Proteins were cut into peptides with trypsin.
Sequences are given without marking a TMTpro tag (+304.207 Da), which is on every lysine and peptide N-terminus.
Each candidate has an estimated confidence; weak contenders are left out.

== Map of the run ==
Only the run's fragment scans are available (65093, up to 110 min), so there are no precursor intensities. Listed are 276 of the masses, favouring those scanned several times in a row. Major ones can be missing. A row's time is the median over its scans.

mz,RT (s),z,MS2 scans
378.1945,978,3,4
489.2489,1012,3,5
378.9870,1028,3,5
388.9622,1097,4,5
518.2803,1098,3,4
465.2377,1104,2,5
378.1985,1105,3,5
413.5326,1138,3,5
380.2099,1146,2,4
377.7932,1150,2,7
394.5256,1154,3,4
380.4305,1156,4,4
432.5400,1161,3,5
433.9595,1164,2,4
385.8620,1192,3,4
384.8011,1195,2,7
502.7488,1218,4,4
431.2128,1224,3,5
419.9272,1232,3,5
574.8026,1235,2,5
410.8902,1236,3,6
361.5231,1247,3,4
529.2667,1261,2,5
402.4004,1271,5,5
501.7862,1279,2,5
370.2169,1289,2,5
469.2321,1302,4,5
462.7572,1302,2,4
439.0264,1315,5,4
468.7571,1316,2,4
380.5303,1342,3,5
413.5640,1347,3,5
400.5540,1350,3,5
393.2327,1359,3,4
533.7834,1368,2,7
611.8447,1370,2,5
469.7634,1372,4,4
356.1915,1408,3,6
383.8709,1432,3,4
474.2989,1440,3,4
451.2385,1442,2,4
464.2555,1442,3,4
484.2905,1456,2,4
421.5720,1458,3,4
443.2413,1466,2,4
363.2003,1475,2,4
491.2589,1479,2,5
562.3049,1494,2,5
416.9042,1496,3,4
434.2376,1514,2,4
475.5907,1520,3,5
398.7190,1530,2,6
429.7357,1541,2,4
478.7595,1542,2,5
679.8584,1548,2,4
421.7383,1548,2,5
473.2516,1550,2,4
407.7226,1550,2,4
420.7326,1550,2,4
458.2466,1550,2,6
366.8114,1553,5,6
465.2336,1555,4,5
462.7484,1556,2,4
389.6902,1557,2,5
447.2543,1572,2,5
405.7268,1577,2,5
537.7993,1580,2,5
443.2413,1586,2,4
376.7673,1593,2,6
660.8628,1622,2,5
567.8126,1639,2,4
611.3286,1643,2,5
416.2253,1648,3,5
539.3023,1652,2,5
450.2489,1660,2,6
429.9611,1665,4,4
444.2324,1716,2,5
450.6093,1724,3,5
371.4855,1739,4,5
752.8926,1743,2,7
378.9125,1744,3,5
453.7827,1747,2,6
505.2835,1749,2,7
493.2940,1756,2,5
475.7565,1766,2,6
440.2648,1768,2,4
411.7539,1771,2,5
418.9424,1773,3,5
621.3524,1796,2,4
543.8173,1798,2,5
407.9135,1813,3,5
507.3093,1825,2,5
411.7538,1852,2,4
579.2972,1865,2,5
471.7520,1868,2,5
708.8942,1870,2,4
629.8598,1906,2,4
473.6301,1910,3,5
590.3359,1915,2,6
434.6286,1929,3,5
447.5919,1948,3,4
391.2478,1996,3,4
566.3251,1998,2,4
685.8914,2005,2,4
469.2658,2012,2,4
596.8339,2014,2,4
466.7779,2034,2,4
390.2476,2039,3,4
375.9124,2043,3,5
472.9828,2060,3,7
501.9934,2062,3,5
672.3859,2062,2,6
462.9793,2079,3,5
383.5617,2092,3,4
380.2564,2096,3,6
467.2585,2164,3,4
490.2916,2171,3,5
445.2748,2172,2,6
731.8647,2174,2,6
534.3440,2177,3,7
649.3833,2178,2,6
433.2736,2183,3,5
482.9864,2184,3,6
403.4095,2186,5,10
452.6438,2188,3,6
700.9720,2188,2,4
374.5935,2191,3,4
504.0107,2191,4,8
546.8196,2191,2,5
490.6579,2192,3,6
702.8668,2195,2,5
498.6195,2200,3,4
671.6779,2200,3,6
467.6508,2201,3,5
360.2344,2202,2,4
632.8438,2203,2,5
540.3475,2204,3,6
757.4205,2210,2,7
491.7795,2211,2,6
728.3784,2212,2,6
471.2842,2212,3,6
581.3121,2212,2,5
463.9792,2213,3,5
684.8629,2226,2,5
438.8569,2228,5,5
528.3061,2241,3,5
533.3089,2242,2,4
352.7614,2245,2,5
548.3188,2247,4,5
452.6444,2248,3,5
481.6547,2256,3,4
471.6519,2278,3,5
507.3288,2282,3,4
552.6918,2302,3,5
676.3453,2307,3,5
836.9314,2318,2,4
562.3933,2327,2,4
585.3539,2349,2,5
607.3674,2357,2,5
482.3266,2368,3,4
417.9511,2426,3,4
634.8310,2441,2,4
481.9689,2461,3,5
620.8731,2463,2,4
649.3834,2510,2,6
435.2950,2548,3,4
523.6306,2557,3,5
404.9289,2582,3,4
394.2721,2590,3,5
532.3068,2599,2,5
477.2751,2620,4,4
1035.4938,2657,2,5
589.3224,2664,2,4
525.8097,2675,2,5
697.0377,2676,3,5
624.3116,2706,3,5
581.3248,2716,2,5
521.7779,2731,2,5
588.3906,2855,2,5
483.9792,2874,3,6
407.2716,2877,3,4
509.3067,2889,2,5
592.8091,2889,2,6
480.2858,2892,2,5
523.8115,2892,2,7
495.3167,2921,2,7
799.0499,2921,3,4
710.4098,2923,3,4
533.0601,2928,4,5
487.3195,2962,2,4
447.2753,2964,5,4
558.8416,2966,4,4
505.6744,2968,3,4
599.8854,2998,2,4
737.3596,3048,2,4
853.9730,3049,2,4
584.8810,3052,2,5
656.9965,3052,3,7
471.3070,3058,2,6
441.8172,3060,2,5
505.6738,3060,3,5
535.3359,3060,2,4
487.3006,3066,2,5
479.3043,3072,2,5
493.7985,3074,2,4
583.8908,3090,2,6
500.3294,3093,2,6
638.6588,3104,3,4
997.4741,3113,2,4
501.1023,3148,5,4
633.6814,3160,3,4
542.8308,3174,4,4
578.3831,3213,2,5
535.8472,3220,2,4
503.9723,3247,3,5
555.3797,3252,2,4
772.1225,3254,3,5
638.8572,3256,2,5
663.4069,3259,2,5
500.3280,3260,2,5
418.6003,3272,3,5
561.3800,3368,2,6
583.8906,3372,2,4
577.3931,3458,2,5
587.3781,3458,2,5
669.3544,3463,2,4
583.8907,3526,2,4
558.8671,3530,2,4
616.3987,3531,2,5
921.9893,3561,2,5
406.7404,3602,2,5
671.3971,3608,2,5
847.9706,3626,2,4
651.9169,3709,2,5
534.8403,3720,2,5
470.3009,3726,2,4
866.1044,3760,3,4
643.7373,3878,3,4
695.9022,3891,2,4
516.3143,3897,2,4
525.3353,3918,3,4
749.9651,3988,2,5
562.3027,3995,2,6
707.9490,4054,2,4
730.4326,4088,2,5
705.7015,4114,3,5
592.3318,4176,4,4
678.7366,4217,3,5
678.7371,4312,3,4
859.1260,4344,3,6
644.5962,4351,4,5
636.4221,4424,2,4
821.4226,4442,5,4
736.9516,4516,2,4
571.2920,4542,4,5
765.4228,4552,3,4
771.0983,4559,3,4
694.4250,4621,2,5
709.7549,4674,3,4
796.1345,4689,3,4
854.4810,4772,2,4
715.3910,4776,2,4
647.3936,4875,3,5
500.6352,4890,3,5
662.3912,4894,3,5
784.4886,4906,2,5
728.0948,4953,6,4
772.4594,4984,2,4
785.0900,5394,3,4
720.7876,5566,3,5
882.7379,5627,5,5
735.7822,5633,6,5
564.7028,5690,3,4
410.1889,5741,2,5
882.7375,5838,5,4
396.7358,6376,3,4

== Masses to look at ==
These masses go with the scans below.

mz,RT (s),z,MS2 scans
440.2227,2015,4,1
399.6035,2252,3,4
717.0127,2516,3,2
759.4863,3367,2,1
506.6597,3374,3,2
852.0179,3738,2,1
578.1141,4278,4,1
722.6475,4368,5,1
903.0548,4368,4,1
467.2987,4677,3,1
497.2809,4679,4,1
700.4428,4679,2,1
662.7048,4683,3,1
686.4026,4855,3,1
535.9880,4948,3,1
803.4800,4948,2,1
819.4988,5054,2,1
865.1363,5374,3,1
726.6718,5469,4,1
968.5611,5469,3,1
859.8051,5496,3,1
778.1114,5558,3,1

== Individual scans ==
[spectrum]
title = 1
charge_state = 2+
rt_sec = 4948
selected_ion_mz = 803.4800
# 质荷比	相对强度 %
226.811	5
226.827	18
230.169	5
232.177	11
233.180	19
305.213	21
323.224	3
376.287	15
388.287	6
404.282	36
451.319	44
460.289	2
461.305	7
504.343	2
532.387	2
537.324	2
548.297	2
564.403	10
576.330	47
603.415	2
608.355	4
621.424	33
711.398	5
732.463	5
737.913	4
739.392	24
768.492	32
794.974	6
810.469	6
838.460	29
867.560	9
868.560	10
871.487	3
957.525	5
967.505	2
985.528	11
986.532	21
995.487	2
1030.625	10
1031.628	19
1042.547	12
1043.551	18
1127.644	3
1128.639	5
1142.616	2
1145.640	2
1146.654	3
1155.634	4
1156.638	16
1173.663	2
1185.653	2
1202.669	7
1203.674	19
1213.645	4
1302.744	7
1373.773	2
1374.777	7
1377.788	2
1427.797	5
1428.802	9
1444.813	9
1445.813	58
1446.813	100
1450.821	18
What each peak is: 451.319 -> y1; 564.403 -> y2; 621.424 -> y3; 768.492 -> y4; 867.560 -> y5; 1030.625 -> y6; 1145.640 -> y7; 1202.669 -> y8; 404.282 -> b1; 461.305 -> b2; 576.330 -> b3; 739.392 -> b4; 838.460 -> b5; 985.528 -> b6; 1042.547 -> b7; 1155.634 -> b8; 603.415 -> y3-18; 1127.644 -> y7-18; 1185.653 -> y8-17; 376.287 -> a1; 711.398 -> a4; 810.469 -> a5; 305.213 -> intact tag
Possible sequences:
- VGDYVFGLK - 0.99

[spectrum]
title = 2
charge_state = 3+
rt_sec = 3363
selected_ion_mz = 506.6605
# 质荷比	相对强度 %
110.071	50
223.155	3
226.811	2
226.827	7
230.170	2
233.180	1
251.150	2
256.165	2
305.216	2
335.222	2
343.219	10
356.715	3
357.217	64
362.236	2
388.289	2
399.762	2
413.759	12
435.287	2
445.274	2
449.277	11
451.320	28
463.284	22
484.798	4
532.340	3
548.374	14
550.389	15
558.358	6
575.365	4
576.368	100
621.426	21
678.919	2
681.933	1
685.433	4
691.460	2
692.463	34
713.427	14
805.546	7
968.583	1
What each peak is: 451.320 -> y1; 550.389 -> y2; 621.426 -> y3; 692.463 -> y4; 805.546 -> y5; 362.236 -> b1; 463.284 -> b2; 576.368 -> b3; 713.427 -> b4; 357.217 -> b4^2; 413.759 -> b5^2; 449.277 -> b6^2; 968.583 -> b7; 484.798 -> b7^2; 445.274 -> b2-18; 558.358 -> b3-18; 435.287 -> a2; 548.374 -> a3; 685.433 -> a4; 223.155 -> int(LH-28); 251.150 -> int(LH); 256.165 -> int(IAA); 110.071 -> Imm-H; 305.216 -> intact tag
Possible sequences:
- GTLHIAAVK - 0.99

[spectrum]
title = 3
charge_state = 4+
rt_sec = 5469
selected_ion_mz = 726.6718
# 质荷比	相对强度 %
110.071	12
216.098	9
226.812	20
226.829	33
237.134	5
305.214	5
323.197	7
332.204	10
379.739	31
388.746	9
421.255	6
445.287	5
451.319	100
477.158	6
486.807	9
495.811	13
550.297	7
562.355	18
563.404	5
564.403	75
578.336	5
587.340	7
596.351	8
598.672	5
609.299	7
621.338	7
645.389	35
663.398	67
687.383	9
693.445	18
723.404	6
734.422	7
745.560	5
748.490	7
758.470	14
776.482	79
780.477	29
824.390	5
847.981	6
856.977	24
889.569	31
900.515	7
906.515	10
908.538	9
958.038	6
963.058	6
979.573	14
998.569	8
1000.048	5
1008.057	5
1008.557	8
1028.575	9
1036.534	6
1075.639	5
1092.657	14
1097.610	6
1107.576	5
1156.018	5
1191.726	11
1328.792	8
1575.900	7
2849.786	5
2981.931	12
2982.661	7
What each peak is: 451.319 -> y1; 564.403 -> y2; 693.445 -> y3; 780.477 -> y4; 908.538 -> y5; 979.573 -> y6; 1092.657 -> y7; 1191.726 -> y8; 1328.792 -> y9; 900.515 -> y14^2; 1008.057 -> y16^2; 562.355 -> b3; 663.398 -> b4; 776.482 -> b5; 889.569 -> b6; 1575.900 -> b13; 856.977 -> b14^2; 906.515 -> b15^2; 963.058 -> b16^2; 998.569 -> b17^2; 1075.639 -> y7-17; 645.389 -> b4-18; 758.470 -> b5-18; 847.981 -> b14-18^2; 1097.610 -> b19-17^2; 748.490 -> a5; 216.098 -> int(TN); 237.134 -> int(HV); 421.255 -> int(AIHV); 110.071 -> Imm-H; 305.214 -> intact tag; 1008.557 -> y16^2 iso1
Possible sequences:
- SGLTLLTNSAEAIHVLAQSEIK - 0.99

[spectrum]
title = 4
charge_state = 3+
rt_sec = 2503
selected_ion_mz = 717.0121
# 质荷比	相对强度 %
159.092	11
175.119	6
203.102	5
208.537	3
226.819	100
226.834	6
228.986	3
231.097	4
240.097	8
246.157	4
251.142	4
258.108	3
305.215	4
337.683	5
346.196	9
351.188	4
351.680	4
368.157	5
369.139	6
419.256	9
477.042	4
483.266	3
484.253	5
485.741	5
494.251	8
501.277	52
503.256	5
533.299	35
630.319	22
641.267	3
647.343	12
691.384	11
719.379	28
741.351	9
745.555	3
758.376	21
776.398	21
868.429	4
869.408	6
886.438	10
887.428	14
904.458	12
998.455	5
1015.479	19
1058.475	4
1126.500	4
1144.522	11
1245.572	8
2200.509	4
What each peak is: 175.119 -> y1; 246.157 -> y2; 501.277 -> y5; 251.142 -> y5^2; 630.319 -> y6; 758.376 -> y7; 886.438 -> y8; 1015.479 -> y9; 1144.522 -> y10; 1245.572 -> y11; 419.256 -> b1; 533.299 -> b2; 719.379 -> b3; 776.398 -> b4; 904.458 -> b5; 483.266 -> y5-18; 484.253 -> y5-17; 741.351 -> y7-17; 868.429 -> y8-18; 869.408 -> y8-17; 998.455 -> y9-17; 887.428 -> b5-17; 691.384 -> a3; 203.102 -> int(TE-28); 231.097 -> int(TE); 258.108 -> int(Q[+0.9840]Q); 159.092 -> Imm-W; 305.215 -> intact tag
Possible sequences:
- NNWGQTEQ[+0.9840]QQEPSAAR - 0.95

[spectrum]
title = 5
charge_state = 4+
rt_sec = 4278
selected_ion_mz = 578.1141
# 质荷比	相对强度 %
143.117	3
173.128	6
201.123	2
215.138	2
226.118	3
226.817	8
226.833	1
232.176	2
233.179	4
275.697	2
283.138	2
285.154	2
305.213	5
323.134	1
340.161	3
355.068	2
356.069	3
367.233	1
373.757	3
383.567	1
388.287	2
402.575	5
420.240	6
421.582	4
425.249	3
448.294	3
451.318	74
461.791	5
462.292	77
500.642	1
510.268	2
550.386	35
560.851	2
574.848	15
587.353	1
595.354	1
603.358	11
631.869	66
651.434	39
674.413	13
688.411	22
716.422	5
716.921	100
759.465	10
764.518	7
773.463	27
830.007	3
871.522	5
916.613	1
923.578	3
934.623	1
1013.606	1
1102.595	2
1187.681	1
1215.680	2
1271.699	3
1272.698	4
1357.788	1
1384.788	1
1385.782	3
What each peak is: 451.318 -> y1; 550.386 -> y2; 275.697 -> y2^2; 651.434 -> y3; 764.518 -> y4; 934.623 -> y6; 420.240 -> b1; 923.578 -> b3; 462.292 -> b3^2; 574.848 -> b5^2; 603.358 -> b6^2; 631.869 -> b7^2; 688.411 -> b8^2; 716.921 -> b9^2; 773.463 -> b10^2; 830.007 -> b11^2; 373.757 -> y4-18^2; 916.613 -> y6-18; 871.522 -> b12-18^2; 173.128 -> int(TV-28); 201.123 -> int(TV); 215.138 -> int(LT); 226.118 -> int(PQ); 283.138 -> int(PQG); 285.154 -> int(GGIG); 340.161 -> int(PQGG); 510.268 -> int(PQGGIG); 305.213 -> intact tag
Possible sequences:
- DAKPQGGIGLLTVK - 0.99

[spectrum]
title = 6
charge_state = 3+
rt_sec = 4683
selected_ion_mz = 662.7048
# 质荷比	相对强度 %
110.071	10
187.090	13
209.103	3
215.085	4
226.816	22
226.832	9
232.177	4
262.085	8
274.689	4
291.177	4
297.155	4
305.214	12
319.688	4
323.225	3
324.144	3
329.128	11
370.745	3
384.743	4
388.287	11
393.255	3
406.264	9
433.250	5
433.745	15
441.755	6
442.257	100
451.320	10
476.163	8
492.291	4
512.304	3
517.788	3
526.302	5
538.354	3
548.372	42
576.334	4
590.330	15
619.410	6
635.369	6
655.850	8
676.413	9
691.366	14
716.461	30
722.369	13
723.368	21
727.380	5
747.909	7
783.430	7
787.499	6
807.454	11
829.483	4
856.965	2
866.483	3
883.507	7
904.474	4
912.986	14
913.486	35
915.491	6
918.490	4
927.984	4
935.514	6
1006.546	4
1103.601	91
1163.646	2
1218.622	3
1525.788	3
What each peak is: 492.291 -> y4; 676.413 -> y6; 807.454 -> y7; 935.514 -> y8; 1006.546 -> y9; 1103.601 -> y10; 1218.622 -> y11; 1525.788 -> y14; 384.743 -> b4^2; 883.507 -> b5; 442.257 -> b5^2; 526.302 -> b7^2; 590.330 -> b8^2; 655.850 -> b9^2; 691.366 -> b10^2; 747.909 -> b11^2; 783.430 -> b12^2; 856.965 -> b13^2; 918.490 -> y8-17; 291.177 -> b2-17^2; 319.688 -> b3-17^2; 866.483 -> b5-17; 433.250 -> b5-18^2; 433.745 -> b5-17^2; 517.788 -> b7-17^2; 297.155 -> int(PAQ); 110.071 -> Imm-H; 305.214 -> intact tag
Possible sequences:
- RHGLDPAQMALAFVR - 0.99

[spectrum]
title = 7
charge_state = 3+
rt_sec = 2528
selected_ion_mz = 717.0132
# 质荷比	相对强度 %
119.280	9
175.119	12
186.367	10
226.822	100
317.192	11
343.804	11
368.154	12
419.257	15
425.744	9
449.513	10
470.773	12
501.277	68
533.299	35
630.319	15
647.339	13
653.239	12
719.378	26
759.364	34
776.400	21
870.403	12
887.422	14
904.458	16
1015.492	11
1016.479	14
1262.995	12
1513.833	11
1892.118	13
Same precursor as scan 4 and at about the same time. A modification may sit on another residue here, which would move the fragments between the two sites. Shared peaks include that scan's b1, b2, b3, b4, b5, y1, y5 and y6.
What each peak is: 175.119 -> y1; 317.192 -> y3; 501.277 -> y5; 630.319 -> y6; 759.364 -> y7; 887.422 -> y8; 419.257 -> b1; 533.299 -> b2; 719.378 -> b3; 776.400 -> b4; 904.458 -> b5
Possible sequences:
- NNWGQTEQQQ[+0.9840]EPSAAR - 0.98

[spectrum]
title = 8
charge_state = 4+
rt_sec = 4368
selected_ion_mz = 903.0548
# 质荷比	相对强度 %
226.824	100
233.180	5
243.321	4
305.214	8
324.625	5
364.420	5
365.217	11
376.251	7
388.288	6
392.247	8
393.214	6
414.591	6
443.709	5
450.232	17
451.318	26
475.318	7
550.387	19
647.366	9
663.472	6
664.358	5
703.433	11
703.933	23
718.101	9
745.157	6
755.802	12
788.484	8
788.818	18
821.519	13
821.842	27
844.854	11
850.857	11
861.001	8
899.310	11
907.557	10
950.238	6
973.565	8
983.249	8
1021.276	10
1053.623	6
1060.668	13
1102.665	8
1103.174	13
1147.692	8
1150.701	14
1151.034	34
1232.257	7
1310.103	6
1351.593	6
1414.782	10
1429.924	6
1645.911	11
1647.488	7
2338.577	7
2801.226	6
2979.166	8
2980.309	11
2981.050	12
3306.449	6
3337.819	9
What each peak is: 451.318 -> y1; 550.387 -> y2; 663.472 -> y3; 1060.668 -> y8; 1147.692 -> y9; 1102.665 -> y16^2; 376.251 -> b1; 475.318 -> b2; 647.366 -> b4; 973.565 -> b8; 703.433 -> b9^2; 788.484 -> b15^3; 821.519 -> b16^3; 1053.623 -> b24^3; 305.214 -> intact tag; 788.818 -> b15^3 iso1; 1103.174 -> y16^2 iso1
Possible sequences:
- AVGDGVAVKPTDKIVVSPAAGTIVK - 0.90

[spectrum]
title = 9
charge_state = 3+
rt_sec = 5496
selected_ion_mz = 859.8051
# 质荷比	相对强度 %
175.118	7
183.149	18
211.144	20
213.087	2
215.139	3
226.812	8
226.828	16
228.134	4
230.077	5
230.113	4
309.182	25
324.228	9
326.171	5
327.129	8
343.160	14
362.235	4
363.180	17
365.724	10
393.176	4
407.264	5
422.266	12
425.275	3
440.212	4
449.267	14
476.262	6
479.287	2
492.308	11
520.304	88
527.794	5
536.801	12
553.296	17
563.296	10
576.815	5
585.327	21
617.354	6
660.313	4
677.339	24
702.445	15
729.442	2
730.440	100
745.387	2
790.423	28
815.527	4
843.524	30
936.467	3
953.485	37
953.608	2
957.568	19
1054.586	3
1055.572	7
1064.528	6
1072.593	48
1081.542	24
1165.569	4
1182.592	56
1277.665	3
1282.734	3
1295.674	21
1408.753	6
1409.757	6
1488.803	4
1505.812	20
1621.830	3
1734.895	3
What each peak is: 175.118 -> y1; 363.180 -> y3; 476.262 -> y4; 563.296 -> y5; 677.339 -> y6; 790.423 -> y7; 953.485 -> y8; 1081.542 -> y9; 1182.592 -> y10; 1295.674 -> y11; 1408.753 -> y12; 1505.812 -> y13; 1734.895 -> y15; 362.235 -> b1; 449.267 -> b2; 520.304 -> b3; 617.354 -> b4; 730.440 -> b5; 843.524 -> b6; 957.568 -> b7; 1072.593 -> b8; 1282.734 -> b10; 660.313 -> y6-17; 936.467 -> y8-17; 1165.569 -> y10-17; 1277.665 -> y11-18; 1054.586 -> b8-18; 1055.572 -> b8-17; 492.308 -> a3; 702.445 -> a5; 815.527 -> a6; 183.149 -> int(PL-28); 211.144 -> int(PL); 213.087 -> int(DP); 215.139 -> int(LT); 228.134 -> int(IN); 230.077 -> int(ND); 230.113 -> int(TQ); 324.228 -> int(PLI); 326.171 -> int(DPL); 327.129 -> int(NDP); 343.160 -> int(IND); 393.176 -> int(TQY); 425.275 -> int(PLLT); 440.212 -> int(INDP); 553.296 -> int(PLIND); 1409.757 -> y12 iso1
Possible sequences:
- GSAPLINDPLLTQYINSLGMR - 0.99

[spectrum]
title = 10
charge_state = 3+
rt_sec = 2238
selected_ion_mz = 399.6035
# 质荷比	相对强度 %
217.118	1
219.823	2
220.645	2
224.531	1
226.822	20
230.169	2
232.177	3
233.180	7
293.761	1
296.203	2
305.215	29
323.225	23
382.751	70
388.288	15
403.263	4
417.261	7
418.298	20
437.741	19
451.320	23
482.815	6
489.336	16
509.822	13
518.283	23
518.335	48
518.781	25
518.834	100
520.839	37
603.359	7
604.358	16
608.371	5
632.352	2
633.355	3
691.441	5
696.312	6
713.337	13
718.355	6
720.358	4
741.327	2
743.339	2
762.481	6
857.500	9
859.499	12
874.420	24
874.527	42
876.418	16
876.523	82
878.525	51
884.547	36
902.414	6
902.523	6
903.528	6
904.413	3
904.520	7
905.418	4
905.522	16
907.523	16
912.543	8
What each peak is: none made
Possible sequences: none found

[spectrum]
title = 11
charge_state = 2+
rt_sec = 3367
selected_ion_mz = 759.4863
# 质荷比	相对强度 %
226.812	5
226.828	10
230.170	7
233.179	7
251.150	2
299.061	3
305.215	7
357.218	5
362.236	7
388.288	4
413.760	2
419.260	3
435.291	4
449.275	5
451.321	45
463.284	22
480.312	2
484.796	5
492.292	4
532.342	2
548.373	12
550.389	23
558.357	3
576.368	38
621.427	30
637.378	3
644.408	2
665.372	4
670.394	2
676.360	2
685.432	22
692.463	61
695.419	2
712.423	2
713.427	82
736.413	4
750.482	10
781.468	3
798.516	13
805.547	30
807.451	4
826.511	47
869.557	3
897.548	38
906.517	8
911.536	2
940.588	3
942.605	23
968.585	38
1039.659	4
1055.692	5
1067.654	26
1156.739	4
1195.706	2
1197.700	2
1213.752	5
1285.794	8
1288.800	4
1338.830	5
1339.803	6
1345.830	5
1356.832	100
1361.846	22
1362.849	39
The same neutral mass as scan 2, in a different charge state and at about the same time. Shared peaks include scan 2's b6^2, b7, b7^2, y1, y2, y3, y4 and y5.
What each peak is: 451.321 -> y1; 550.389 -> y2; 621.427 -> y3; 692.463 -> y4; 805.547 -> y5; 942.605 -> y6; 1055.692 -> y7; 1156.739 -> y8; 362.236 -> b1; 463.284 -> b2; 576.368 -> b3; 713.427 -> b4; 357.218 -> b4^2; 826.511 -> b5; 413.760 -> b5^2; 897.548 -> b6; 449.275 -> b6^2; 968.585 -> b7; 484.796 -> b7^2; 1067.654 -> b8; 558.357 -> b3-18; 695.419 -> b4-18; 435.291 -> a2; 548.373 -> a3; 685.432 -> a4; 798.516 -> a5; 869.557 -> a6; 940.588 -> a7; 1039.659 -> a8; 750.482 -> prec-18^2; 251.150 -> int(LH); 305.215 -> intact tag
Possible sequences:
- GTLHIAAVK - 0.99

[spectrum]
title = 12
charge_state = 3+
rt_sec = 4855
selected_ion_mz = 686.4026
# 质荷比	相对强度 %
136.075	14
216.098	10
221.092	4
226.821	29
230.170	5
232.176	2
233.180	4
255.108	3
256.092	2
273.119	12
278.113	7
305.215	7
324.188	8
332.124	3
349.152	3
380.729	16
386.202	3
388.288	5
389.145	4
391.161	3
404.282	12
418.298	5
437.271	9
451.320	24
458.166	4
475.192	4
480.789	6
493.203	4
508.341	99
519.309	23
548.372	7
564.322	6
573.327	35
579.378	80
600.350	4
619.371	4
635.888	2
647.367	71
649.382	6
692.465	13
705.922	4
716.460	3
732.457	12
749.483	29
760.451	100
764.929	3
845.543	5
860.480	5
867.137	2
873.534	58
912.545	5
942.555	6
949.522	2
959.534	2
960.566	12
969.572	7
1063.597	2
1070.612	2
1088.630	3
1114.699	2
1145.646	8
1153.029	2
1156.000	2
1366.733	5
What each peak is: 451.320 -> y1; 508.341 -> y2; 579.378 -> y3; 692.465 -> y4; 749.483 -> y5; 912.545 -> y6; 969.572 -> y7; 705.922 -> y11^2; 404.282 -> b1; 519.309 -> b2; 647.367 -> b3; 760.451 -> b4; 873.534 -> b5; 960.566 -> b6; 1088.630 -> b7; 1145.646 -> b8; 732.457 -> y5-17; 942.555 -> b6-18; 1070.612 -> b7-18; 619.371 -> a3; 845.543 -> a5; 216.098 -> int(SQ); 221.092 -> int(GY); 255.108 -> int(SQG-18); 273.119 -> int(SQG); 278.113 -> int(GYG); 349.152 -> int(QGY); 386.202 -> int(ISQG); 136.075 -> Imm-Y; 305.215 -> intact tag
Possible sequences:
- VDQLISQGYGLAGK - 0.99

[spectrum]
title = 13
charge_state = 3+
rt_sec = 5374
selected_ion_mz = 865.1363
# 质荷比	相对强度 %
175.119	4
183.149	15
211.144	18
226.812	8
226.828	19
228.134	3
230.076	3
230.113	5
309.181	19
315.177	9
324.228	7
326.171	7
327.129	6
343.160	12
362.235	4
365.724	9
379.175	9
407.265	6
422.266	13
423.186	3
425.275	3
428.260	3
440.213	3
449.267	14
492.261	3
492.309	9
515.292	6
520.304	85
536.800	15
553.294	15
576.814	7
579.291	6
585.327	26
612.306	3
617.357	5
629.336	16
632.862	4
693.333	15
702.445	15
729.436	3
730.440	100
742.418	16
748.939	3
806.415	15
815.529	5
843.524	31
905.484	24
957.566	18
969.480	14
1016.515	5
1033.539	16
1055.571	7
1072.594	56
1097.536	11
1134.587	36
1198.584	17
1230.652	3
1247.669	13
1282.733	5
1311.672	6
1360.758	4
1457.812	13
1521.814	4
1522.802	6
Relative to scan 9, the neutral mass is about 15.99 Da heavier. The peaks in common include scan 9's b3, b4, b5, b6, b7, b8, b10 and y1. Moved by the same mass: that scan's y3 to 379.175, y4 to 492.261, y5 to 579.291, y6 to 693.333, y7 to 806.415.
What each peak is: 175.119 -> y1; 379.175 -> y3; 492.261 -> y4; 579.291 -> y5; 693.333 -> y6; 806.415 -> y7; 969.480 -> y8; 1097.536 -> y9; 1198.584 -> y10; 1311.672 -> y11; 1521.814 -> y13; 362.235 -> b1; 449.267 -> b2; 520.304 -> b3; 617.357 -> b4; 730.440 -> b5; 843.524 -> b6; 957.566 -> b7; 1072.594 -> b8; 1282.733 -> b10; 315.177 -> y3-64; 428.260 -> y4-64; 515.292 -> y5-64; 629.336 -> y6-64; 742.418 -> y7-64; 905.484 -> y8-64; 1033.539 -> y9-64; 1134.587 -> y10-64; 1247.669 -> y11-64; 1360.758 -> y12-64; 1457.812 -> y13-64; 1055.571 -> b8-17; 492.309 -> a3; 702.445 -> a5; 815.529 -> a6; 183.149 -> int(PL-28); 211.144 -> int(PL); 228.134 -> int(IN); 230.076 -> int(ND); 230.113 -> int(TQ); 324.228 -> int(PLI); 326.171 -> int(DPL); 327.129 -> int(NDP); 343.160 -> int(IND); 425.275 -> int(PLLT); 440.213 -> int(INDP); 553.294 -> int(PLIND)
Possible sequences:
- GSAPLINDPLLTQYINSLGM[+15.9949]R - 0.99

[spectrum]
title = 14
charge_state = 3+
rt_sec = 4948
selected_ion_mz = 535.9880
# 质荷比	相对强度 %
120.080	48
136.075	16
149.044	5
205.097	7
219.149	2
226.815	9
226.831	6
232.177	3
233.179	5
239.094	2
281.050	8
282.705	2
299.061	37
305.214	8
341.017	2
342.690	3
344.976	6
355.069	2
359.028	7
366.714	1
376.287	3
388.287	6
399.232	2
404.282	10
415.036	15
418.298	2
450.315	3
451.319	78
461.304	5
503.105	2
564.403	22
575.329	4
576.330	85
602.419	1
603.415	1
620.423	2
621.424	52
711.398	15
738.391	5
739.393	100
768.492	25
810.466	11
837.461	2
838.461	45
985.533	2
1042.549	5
The same neutral mass as scan 1, at another charge and at about the same time. Recurring here: that scan's b4, b5, b6, b7, y1, y2, y3 and y4.
What each peak is: 451.319 -> y1; 564.403 -> y2; 282.705 -> y2^2; 621.424 -> y3; 768.492 -> y4; 404.282 -> b1; 461.304 -> b2; 576.330 -> b3; 739.393 -> b4; 838.461 -> b5; 985.533 -> b6; 1042.549 -> b7; 603.415 -> y3-18; 376.287 -> a1; 711.398 -> a4; 810.466 -> a5; 205.097 -> int(FG); 120.080 -> Imm-F; 136.075 -> Imm-Y; 305.214 -> intact tag
Possible sequences:
- VGDYVFGLK - 0.99

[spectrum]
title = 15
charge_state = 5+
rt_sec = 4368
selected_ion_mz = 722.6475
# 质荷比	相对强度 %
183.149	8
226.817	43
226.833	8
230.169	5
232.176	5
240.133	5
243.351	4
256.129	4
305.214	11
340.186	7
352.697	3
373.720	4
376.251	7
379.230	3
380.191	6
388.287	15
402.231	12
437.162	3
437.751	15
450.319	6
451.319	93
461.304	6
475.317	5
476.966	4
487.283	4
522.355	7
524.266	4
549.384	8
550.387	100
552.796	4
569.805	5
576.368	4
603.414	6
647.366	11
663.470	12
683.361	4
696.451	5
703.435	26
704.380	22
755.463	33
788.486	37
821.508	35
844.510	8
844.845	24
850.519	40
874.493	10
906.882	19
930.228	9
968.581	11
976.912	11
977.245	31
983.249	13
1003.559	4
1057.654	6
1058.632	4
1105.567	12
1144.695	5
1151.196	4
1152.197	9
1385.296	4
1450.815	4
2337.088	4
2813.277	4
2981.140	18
The same neutral mass as scan 8, in a different charge state and at about the same time. Recurring here: that scan's b2, b4, b9^2, b15^3, b16^3, y1, y2 and y3.
What each peak is: 451.319 -> y1; 550.387 -> y2; 663.470 -> y3; 376.251 -> b1; 475.317 -> b2; 647.366 -> b4; 874.493 -> b7; 703.435 -> b9^2; 755.463 -> b14^3; 788.486 -> b15^3; 821.508 -> b16^3; 850.519 -> b17^3; 930.228 -> b20^3; 240.133 -> int(PAA); 256.129 -> int(SPA); 603.414 -> int(AVK); 305.214 -> intact tag
Possible sequences:
- AVGDGVAVKPTDKIVVSPAAGTIVK - 0.99

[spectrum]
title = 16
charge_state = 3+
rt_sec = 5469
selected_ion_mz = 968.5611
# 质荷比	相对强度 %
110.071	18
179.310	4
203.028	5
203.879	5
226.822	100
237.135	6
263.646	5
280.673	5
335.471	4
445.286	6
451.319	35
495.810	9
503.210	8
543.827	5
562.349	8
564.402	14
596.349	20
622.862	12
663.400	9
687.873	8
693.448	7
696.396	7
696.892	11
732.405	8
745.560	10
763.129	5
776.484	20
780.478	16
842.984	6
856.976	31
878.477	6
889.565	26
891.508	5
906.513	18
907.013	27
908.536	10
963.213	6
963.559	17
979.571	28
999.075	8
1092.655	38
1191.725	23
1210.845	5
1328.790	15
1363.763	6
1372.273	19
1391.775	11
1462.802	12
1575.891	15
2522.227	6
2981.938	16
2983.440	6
Same neutral mass as scan 3, in a different charge state and at about the same time. Shared peaks include scan 3's y2, y3, y4, y5, y6, y7, y8 and y9.
What each peak is: 451.319 -> y1; 564.402 -> y2; 693.448 -> y3; 780.478 -> y4; 908.536 -> y5; 979.571 -> y6; 1092.655 -> y7; 1191.725 -> y8; 1328.790 -> y9; 562.349 -> b3; 663.400 -> b4; 776.484 -> b5; 889.565 -> b6; 1391.775 -> b11; 1462.802 -> b12; 1575.891 -> b13; 856.976 -> b14^2; 906.513 -> b15^2; 891.508 -> y5-17; 237.135 -> int(HV); 110.071 -> Imm-H; 907.013 -> b15^2 iso1
Possible sequences:
- SGLTLLTNSAEAIHVLAQSEIK - 0.99

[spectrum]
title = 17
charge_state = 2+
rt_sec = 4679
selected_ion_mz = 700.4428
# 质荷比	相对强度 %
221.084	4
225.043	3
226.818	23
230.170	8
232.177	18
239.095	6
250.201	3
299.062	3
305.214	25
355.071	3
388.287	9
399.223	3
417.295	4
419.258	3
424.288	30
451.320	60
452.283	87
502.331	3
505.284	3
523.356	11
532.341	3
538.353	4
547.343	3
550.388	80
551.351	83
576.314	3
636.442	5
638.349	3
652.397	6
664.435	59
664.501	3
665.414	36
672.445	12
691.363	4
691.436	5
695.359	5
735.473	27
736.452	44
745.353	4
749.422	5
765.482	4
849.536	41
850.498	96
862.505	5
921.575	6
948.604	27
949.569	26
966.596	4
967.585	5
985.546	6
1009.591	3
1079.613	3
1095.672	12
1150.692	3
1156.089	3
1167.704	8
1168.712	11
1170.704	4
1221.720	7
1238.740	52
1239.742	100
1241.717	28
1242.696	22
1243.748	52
What each peak is: 451.320 -> y1; 550.388 -> y2; 665.414 -> y3; 736.452 -> y4; 849.536 -> y5; 948.604 -> y6; 452.283 -> b1; 551.351 -> b2; 664.435 -> b3; 735.473 -> b4; 850.498 -> b5; 949.569 -> b6; 424.288 -> a1; 523.356 -> a2; 636.442 -> a3; 921.575 -> a6; 691.436 -> prec-18^2; 399.223 -> int(VLAD); 305.214 -> intact tag
Possible sequences:
- FVLADVK - 0.99

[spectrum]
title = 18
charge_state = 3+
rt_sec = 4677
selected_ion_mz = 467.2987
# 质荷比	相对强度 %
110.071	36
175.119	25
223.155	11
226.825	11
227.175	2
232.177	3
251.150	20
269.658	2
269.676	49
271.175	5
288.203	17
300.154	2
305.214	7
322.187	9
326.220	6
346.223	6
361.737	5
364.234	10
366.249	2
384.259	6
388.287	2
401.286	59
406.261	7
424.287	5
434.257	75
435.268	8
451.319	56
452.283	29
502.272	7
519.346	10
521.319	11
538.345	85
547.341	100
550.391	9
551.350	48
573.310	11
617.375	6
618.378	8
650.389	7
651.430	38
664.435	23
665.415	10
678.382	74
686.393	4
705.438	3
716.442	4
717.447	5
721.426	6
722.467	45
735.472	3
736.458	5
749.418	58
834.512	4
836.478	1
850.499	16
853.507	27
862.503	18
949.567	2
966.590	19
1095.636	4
Same neutral mass as scan 17, at another charge and at about the same time. Shared peaks include that scan's b3, b4, b5, b6, y1, y2, y3 and y4.
What each peak is: 451.319 -> y1; 550.391 -> y2; 665.415 -> y3; 736.458 -> y4; 452.283 -> b1; 551.350 -> b2; 664.435 -> b3; 735.472 -> b4; 850.499 -> b5; 949.567 -> b6; 424.287 -> a1; 305.214 -> intact tag
Possible sequences:
- FVLADVK - 0.99
Further peaks fit a co-eluting peptide: ELMALHLLR, 3+, precursor 467.29. Ions: 175.119 -> y1; 288.203 -> y2; 401.286 -> y3; 538.345 -> y4; 547.341 -> b2; 651.430 -> y5; 678.382 -> b3; 722.467 -> y6; 749.418 -> b4; 853.507 -> y7; 862.503 -> b5; 966.590 -> y8

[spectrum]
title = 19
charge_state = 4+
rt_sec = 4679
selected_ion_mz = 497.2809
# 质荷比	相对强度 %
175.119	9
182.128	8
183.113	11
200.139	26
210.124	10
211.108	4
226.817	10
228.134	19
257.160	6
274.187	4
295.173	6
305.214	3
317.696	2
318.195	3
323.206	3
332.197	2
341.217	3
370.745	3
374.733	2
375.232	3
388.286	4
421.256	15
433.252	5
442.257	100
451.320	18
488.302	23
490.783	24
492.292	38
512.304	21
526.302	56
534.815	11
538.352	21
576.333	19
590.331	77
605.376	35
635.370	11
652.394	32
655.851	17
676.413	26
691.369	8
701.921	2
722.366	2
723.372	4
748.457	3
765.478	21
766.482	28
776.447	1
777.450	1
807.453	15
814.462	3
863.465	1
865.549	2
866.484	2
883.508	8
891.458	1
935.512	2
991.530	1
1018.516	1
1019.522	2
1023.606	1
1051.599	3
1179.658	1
The same neutral mass as scan 6, in a different charge state and at about the same time. The peaks in common include scan 6's b7^2, b8^2, b9^2, b10^2, y4, y6, y7 and y8.
What each peak is: 175.119 -> y1; 274.187 -> y2; 421.256 -> y3; 492.292 -> y4; 605.376 -> y5; 676.413 -> y6; 807.453 -> y7; 935.512 -> y8; 883.508 -> b5; 442.257 -> b5^2; 295.173 -> b5^3; 490.783 -> b6^2; 1051.599 -> b7; 526.302 -> b7^2; 1179.658 -> b8; 590.331 -> b8^2; 655.851 -> b9^2; 691.369 -> b10^2; 257.160 -> y2-17; 866.484 -> b5-17; 433.252 -> b5-18^2; 1023.606 -> a7; 332.197 -> int(LAF); 305.214 -> intact tag
Possible sequences:
- RHGLDPAQMALAFVR - 0.99

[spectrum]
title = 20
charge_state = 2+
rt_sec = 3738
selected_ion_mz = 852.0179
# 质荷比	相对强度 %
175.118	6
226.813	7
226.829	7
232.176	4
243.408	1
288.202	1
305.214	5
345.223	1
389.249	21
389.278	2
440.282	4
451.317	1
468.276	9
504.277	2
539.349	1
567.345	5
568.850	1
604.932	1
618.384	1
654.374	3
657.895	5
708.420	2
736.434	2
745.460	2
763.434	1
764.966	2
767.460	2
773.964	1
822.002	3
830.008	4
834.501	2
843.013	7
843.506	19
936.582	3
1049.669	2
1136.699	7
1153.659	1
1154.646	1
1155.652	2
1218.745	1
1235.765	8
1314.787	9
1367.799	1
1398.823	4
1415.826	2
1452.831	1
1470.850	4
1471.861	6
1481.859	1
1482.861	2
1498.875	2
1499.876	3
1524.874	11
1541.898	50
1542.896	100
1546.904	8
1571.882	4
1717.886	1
What each peak is: 175.118 -> y1; 288.202 -> y2; 389.249 -> y3; 504.277 -> y4; 936.582 -> y5; 1049.669 -> y6; 1136.699 -> y7; 568.850 -> y7^2; 1235.765 -> y8; 618.384 -> y8^2; 468.276 -> b1; 567.345 -> b2; 654.374 -> b3; 767.460 -> b4; 1314.787 -> b6; 657.895 -> b6^2; 1415.826 -> b7; 708.420 -> b7^2; 764.966 -> b8^2; 1218.745 -> y8-17; 440.282 -> a1; 539.349 -> a2; 843.013 -> prec-18^2; 843.506 -> prec-17^2; 305.214 -> intact tag
Possible sequences:
- YVSLKDTIR - 0.99

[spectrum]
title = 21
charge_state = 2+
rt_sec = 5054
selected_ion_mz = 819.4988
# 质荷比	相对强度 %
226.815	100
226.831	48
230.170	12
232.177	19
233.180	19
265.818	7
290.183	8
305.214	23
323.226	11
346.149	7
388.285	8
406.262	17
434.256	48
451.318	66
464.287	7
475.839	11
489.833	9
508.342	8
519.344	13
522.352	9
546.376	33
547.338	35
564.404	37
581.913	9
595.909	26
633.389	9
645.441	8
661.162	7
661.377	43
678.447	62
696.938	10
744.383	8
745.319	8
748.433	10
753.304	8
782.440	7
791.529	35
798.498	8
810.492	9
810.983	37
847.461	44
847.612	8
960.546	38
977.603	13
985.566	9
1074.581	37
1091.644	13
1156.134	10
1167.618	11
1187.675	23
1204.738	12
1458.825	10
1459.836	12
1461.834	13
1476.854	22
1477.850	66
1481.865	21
What each peak is: 451.318 -> y1; 564.404 -> y2; 678.447 -> y3; 791.529 -> y4; 977.603 -> y5; 1091.644 -> y6; 1204.738 -> y7; 434.256 -> b1; 547.338 -> b2; 661.377 -> b3; 847.461 -> b4; 960.546 -> b5; 1074.581 -> b6; 1187.675 -> b7; 406.262 -> a1; 519.344 -> a2; 633.389 -> a3; 810.492 -> prec-18^2; 810.983 -> prec-17^2; 305.214 -> intact tag
Possible sequences:
- EINWLNLK - 0.99

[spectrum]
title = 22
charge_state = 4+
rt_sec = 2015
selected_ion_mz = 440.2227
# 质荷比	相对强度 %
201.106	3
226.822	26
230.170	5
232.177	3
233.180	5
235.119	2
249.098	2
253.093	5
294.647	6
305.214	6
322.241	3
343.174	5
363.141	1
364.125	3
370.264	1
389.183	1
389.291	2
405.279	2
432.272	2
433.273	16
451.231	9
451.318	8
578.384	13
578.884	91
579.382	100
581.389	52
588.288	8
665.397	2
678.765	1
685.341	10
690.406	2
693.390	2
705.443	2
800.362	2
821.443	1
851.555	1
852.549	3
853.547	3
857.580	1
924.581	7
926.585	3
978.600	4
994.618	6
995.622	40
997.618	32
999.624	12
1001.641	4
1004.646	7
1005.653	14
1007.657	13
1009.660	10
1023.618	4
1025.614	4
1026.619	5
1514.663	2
What each peak is: 451.231 -> y3; 588.288 -> y4; 294.647 -> y4^2; 685.341 -> y5; 343.174 -> y5^2; 800.362 -> y6; 433.273 -> b1; 693.390 -> b3; 821.443 -> b4; 405.279 -> a1; 665.397 -> a3; 305.214 -> intact tag
Possible sequences:
- QPYQHDPHFER - 0.90

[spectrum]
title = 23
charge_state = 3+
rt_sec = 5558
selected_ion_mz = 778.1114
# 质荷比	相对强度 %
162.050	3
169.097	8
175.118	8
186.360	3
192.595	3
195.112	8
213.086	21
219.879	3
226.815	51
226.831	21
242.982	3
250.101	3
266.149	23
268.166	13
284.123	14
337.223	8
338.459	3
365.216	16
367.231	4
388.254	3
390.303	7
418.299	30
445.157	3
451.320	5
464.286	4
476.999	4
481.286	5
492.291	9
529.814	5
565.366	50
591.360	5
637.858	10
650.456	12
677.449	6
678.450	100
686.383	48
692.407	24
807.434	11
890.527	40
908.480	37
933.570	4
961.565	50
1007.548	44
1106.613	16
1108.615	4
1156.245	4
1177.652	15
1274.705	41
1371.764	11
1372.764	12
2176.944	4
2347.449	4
What each peak is: 175.118 -> y1; 492.291 -> y4; 591.360 -> y5; 692.407 -> y6; 807.434 -> y7; 908.480 -> y8; 1007.548 -> y9; 1106.613 -> y10; 1177.652 -> y11; 1274.705 -> y12; 637.858 -> y12^2; 1371.764 -> y13; 686.383 -> y13^2; 418.299 -> b1; 565.366 -> b2; 678.450 -> b3; 890.527 -> b5; 961.565 -> b6; 390.303 -> a1; 650.456 -> a3; 933.570 -> a6; 169.097 -> int(AP); 195.112 -> int(PP); 213.086 -> int(PD); 266.149 -> int(APP); 268.166 -> int(PAV); 284.123 -> int(PDA); 365.216 -> int(PPAV); 367.231 -> int(PAVV); 464.286 -> int(PPAVV); 1372.764 -> y13 iso1
Possible sequences:
- IFLPDAPPAVVTDTVGFIR - 0.99

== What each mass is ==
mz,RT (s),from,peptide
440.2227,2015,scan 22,QPYQHDPHFER
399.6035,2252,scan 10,unknown
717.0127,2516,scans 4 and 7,NNWGQTEQQQ[+0.9840]EPSAAR
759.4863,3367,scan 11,GTLHIAAVK
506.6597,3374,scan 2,GTLHIAAVK
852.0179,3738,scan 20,YVSLKDTIR
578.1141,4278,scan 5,DAKPQGGIGLLTVK
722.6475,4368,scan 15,AVGDGVAVKPTDKIVVSPAAGTIVK
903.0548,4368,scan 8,AVGDGVAVKPTDKIVVSPAAGTIVK
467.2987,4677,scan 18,FVLADVK
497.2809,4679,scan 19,RHGLDPAQMALAFVR
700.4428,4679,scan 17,FVLADVK
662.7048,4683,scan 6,RHGLDPAQMALAFVR
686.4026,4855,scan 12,VDQLISQGYGLAGK
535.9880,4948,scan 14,VGDYVFGLK
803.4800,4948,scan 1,VGDYVFGLK
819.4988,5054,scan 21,EINWLNLK
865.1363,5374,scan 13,GSAPLINDPLLTQYINSLGM[+15.9949]R
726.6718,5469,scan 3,SGLTLLTNSAEAIHVLAQSEIK
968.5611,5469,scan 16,SGLTLLTNSAEAIHVLAQSEIK
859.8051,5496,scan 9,GSAPLINDPLLTQYINSLGMR
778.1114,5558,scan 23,IFLPDAPPAVVTDTVGFIR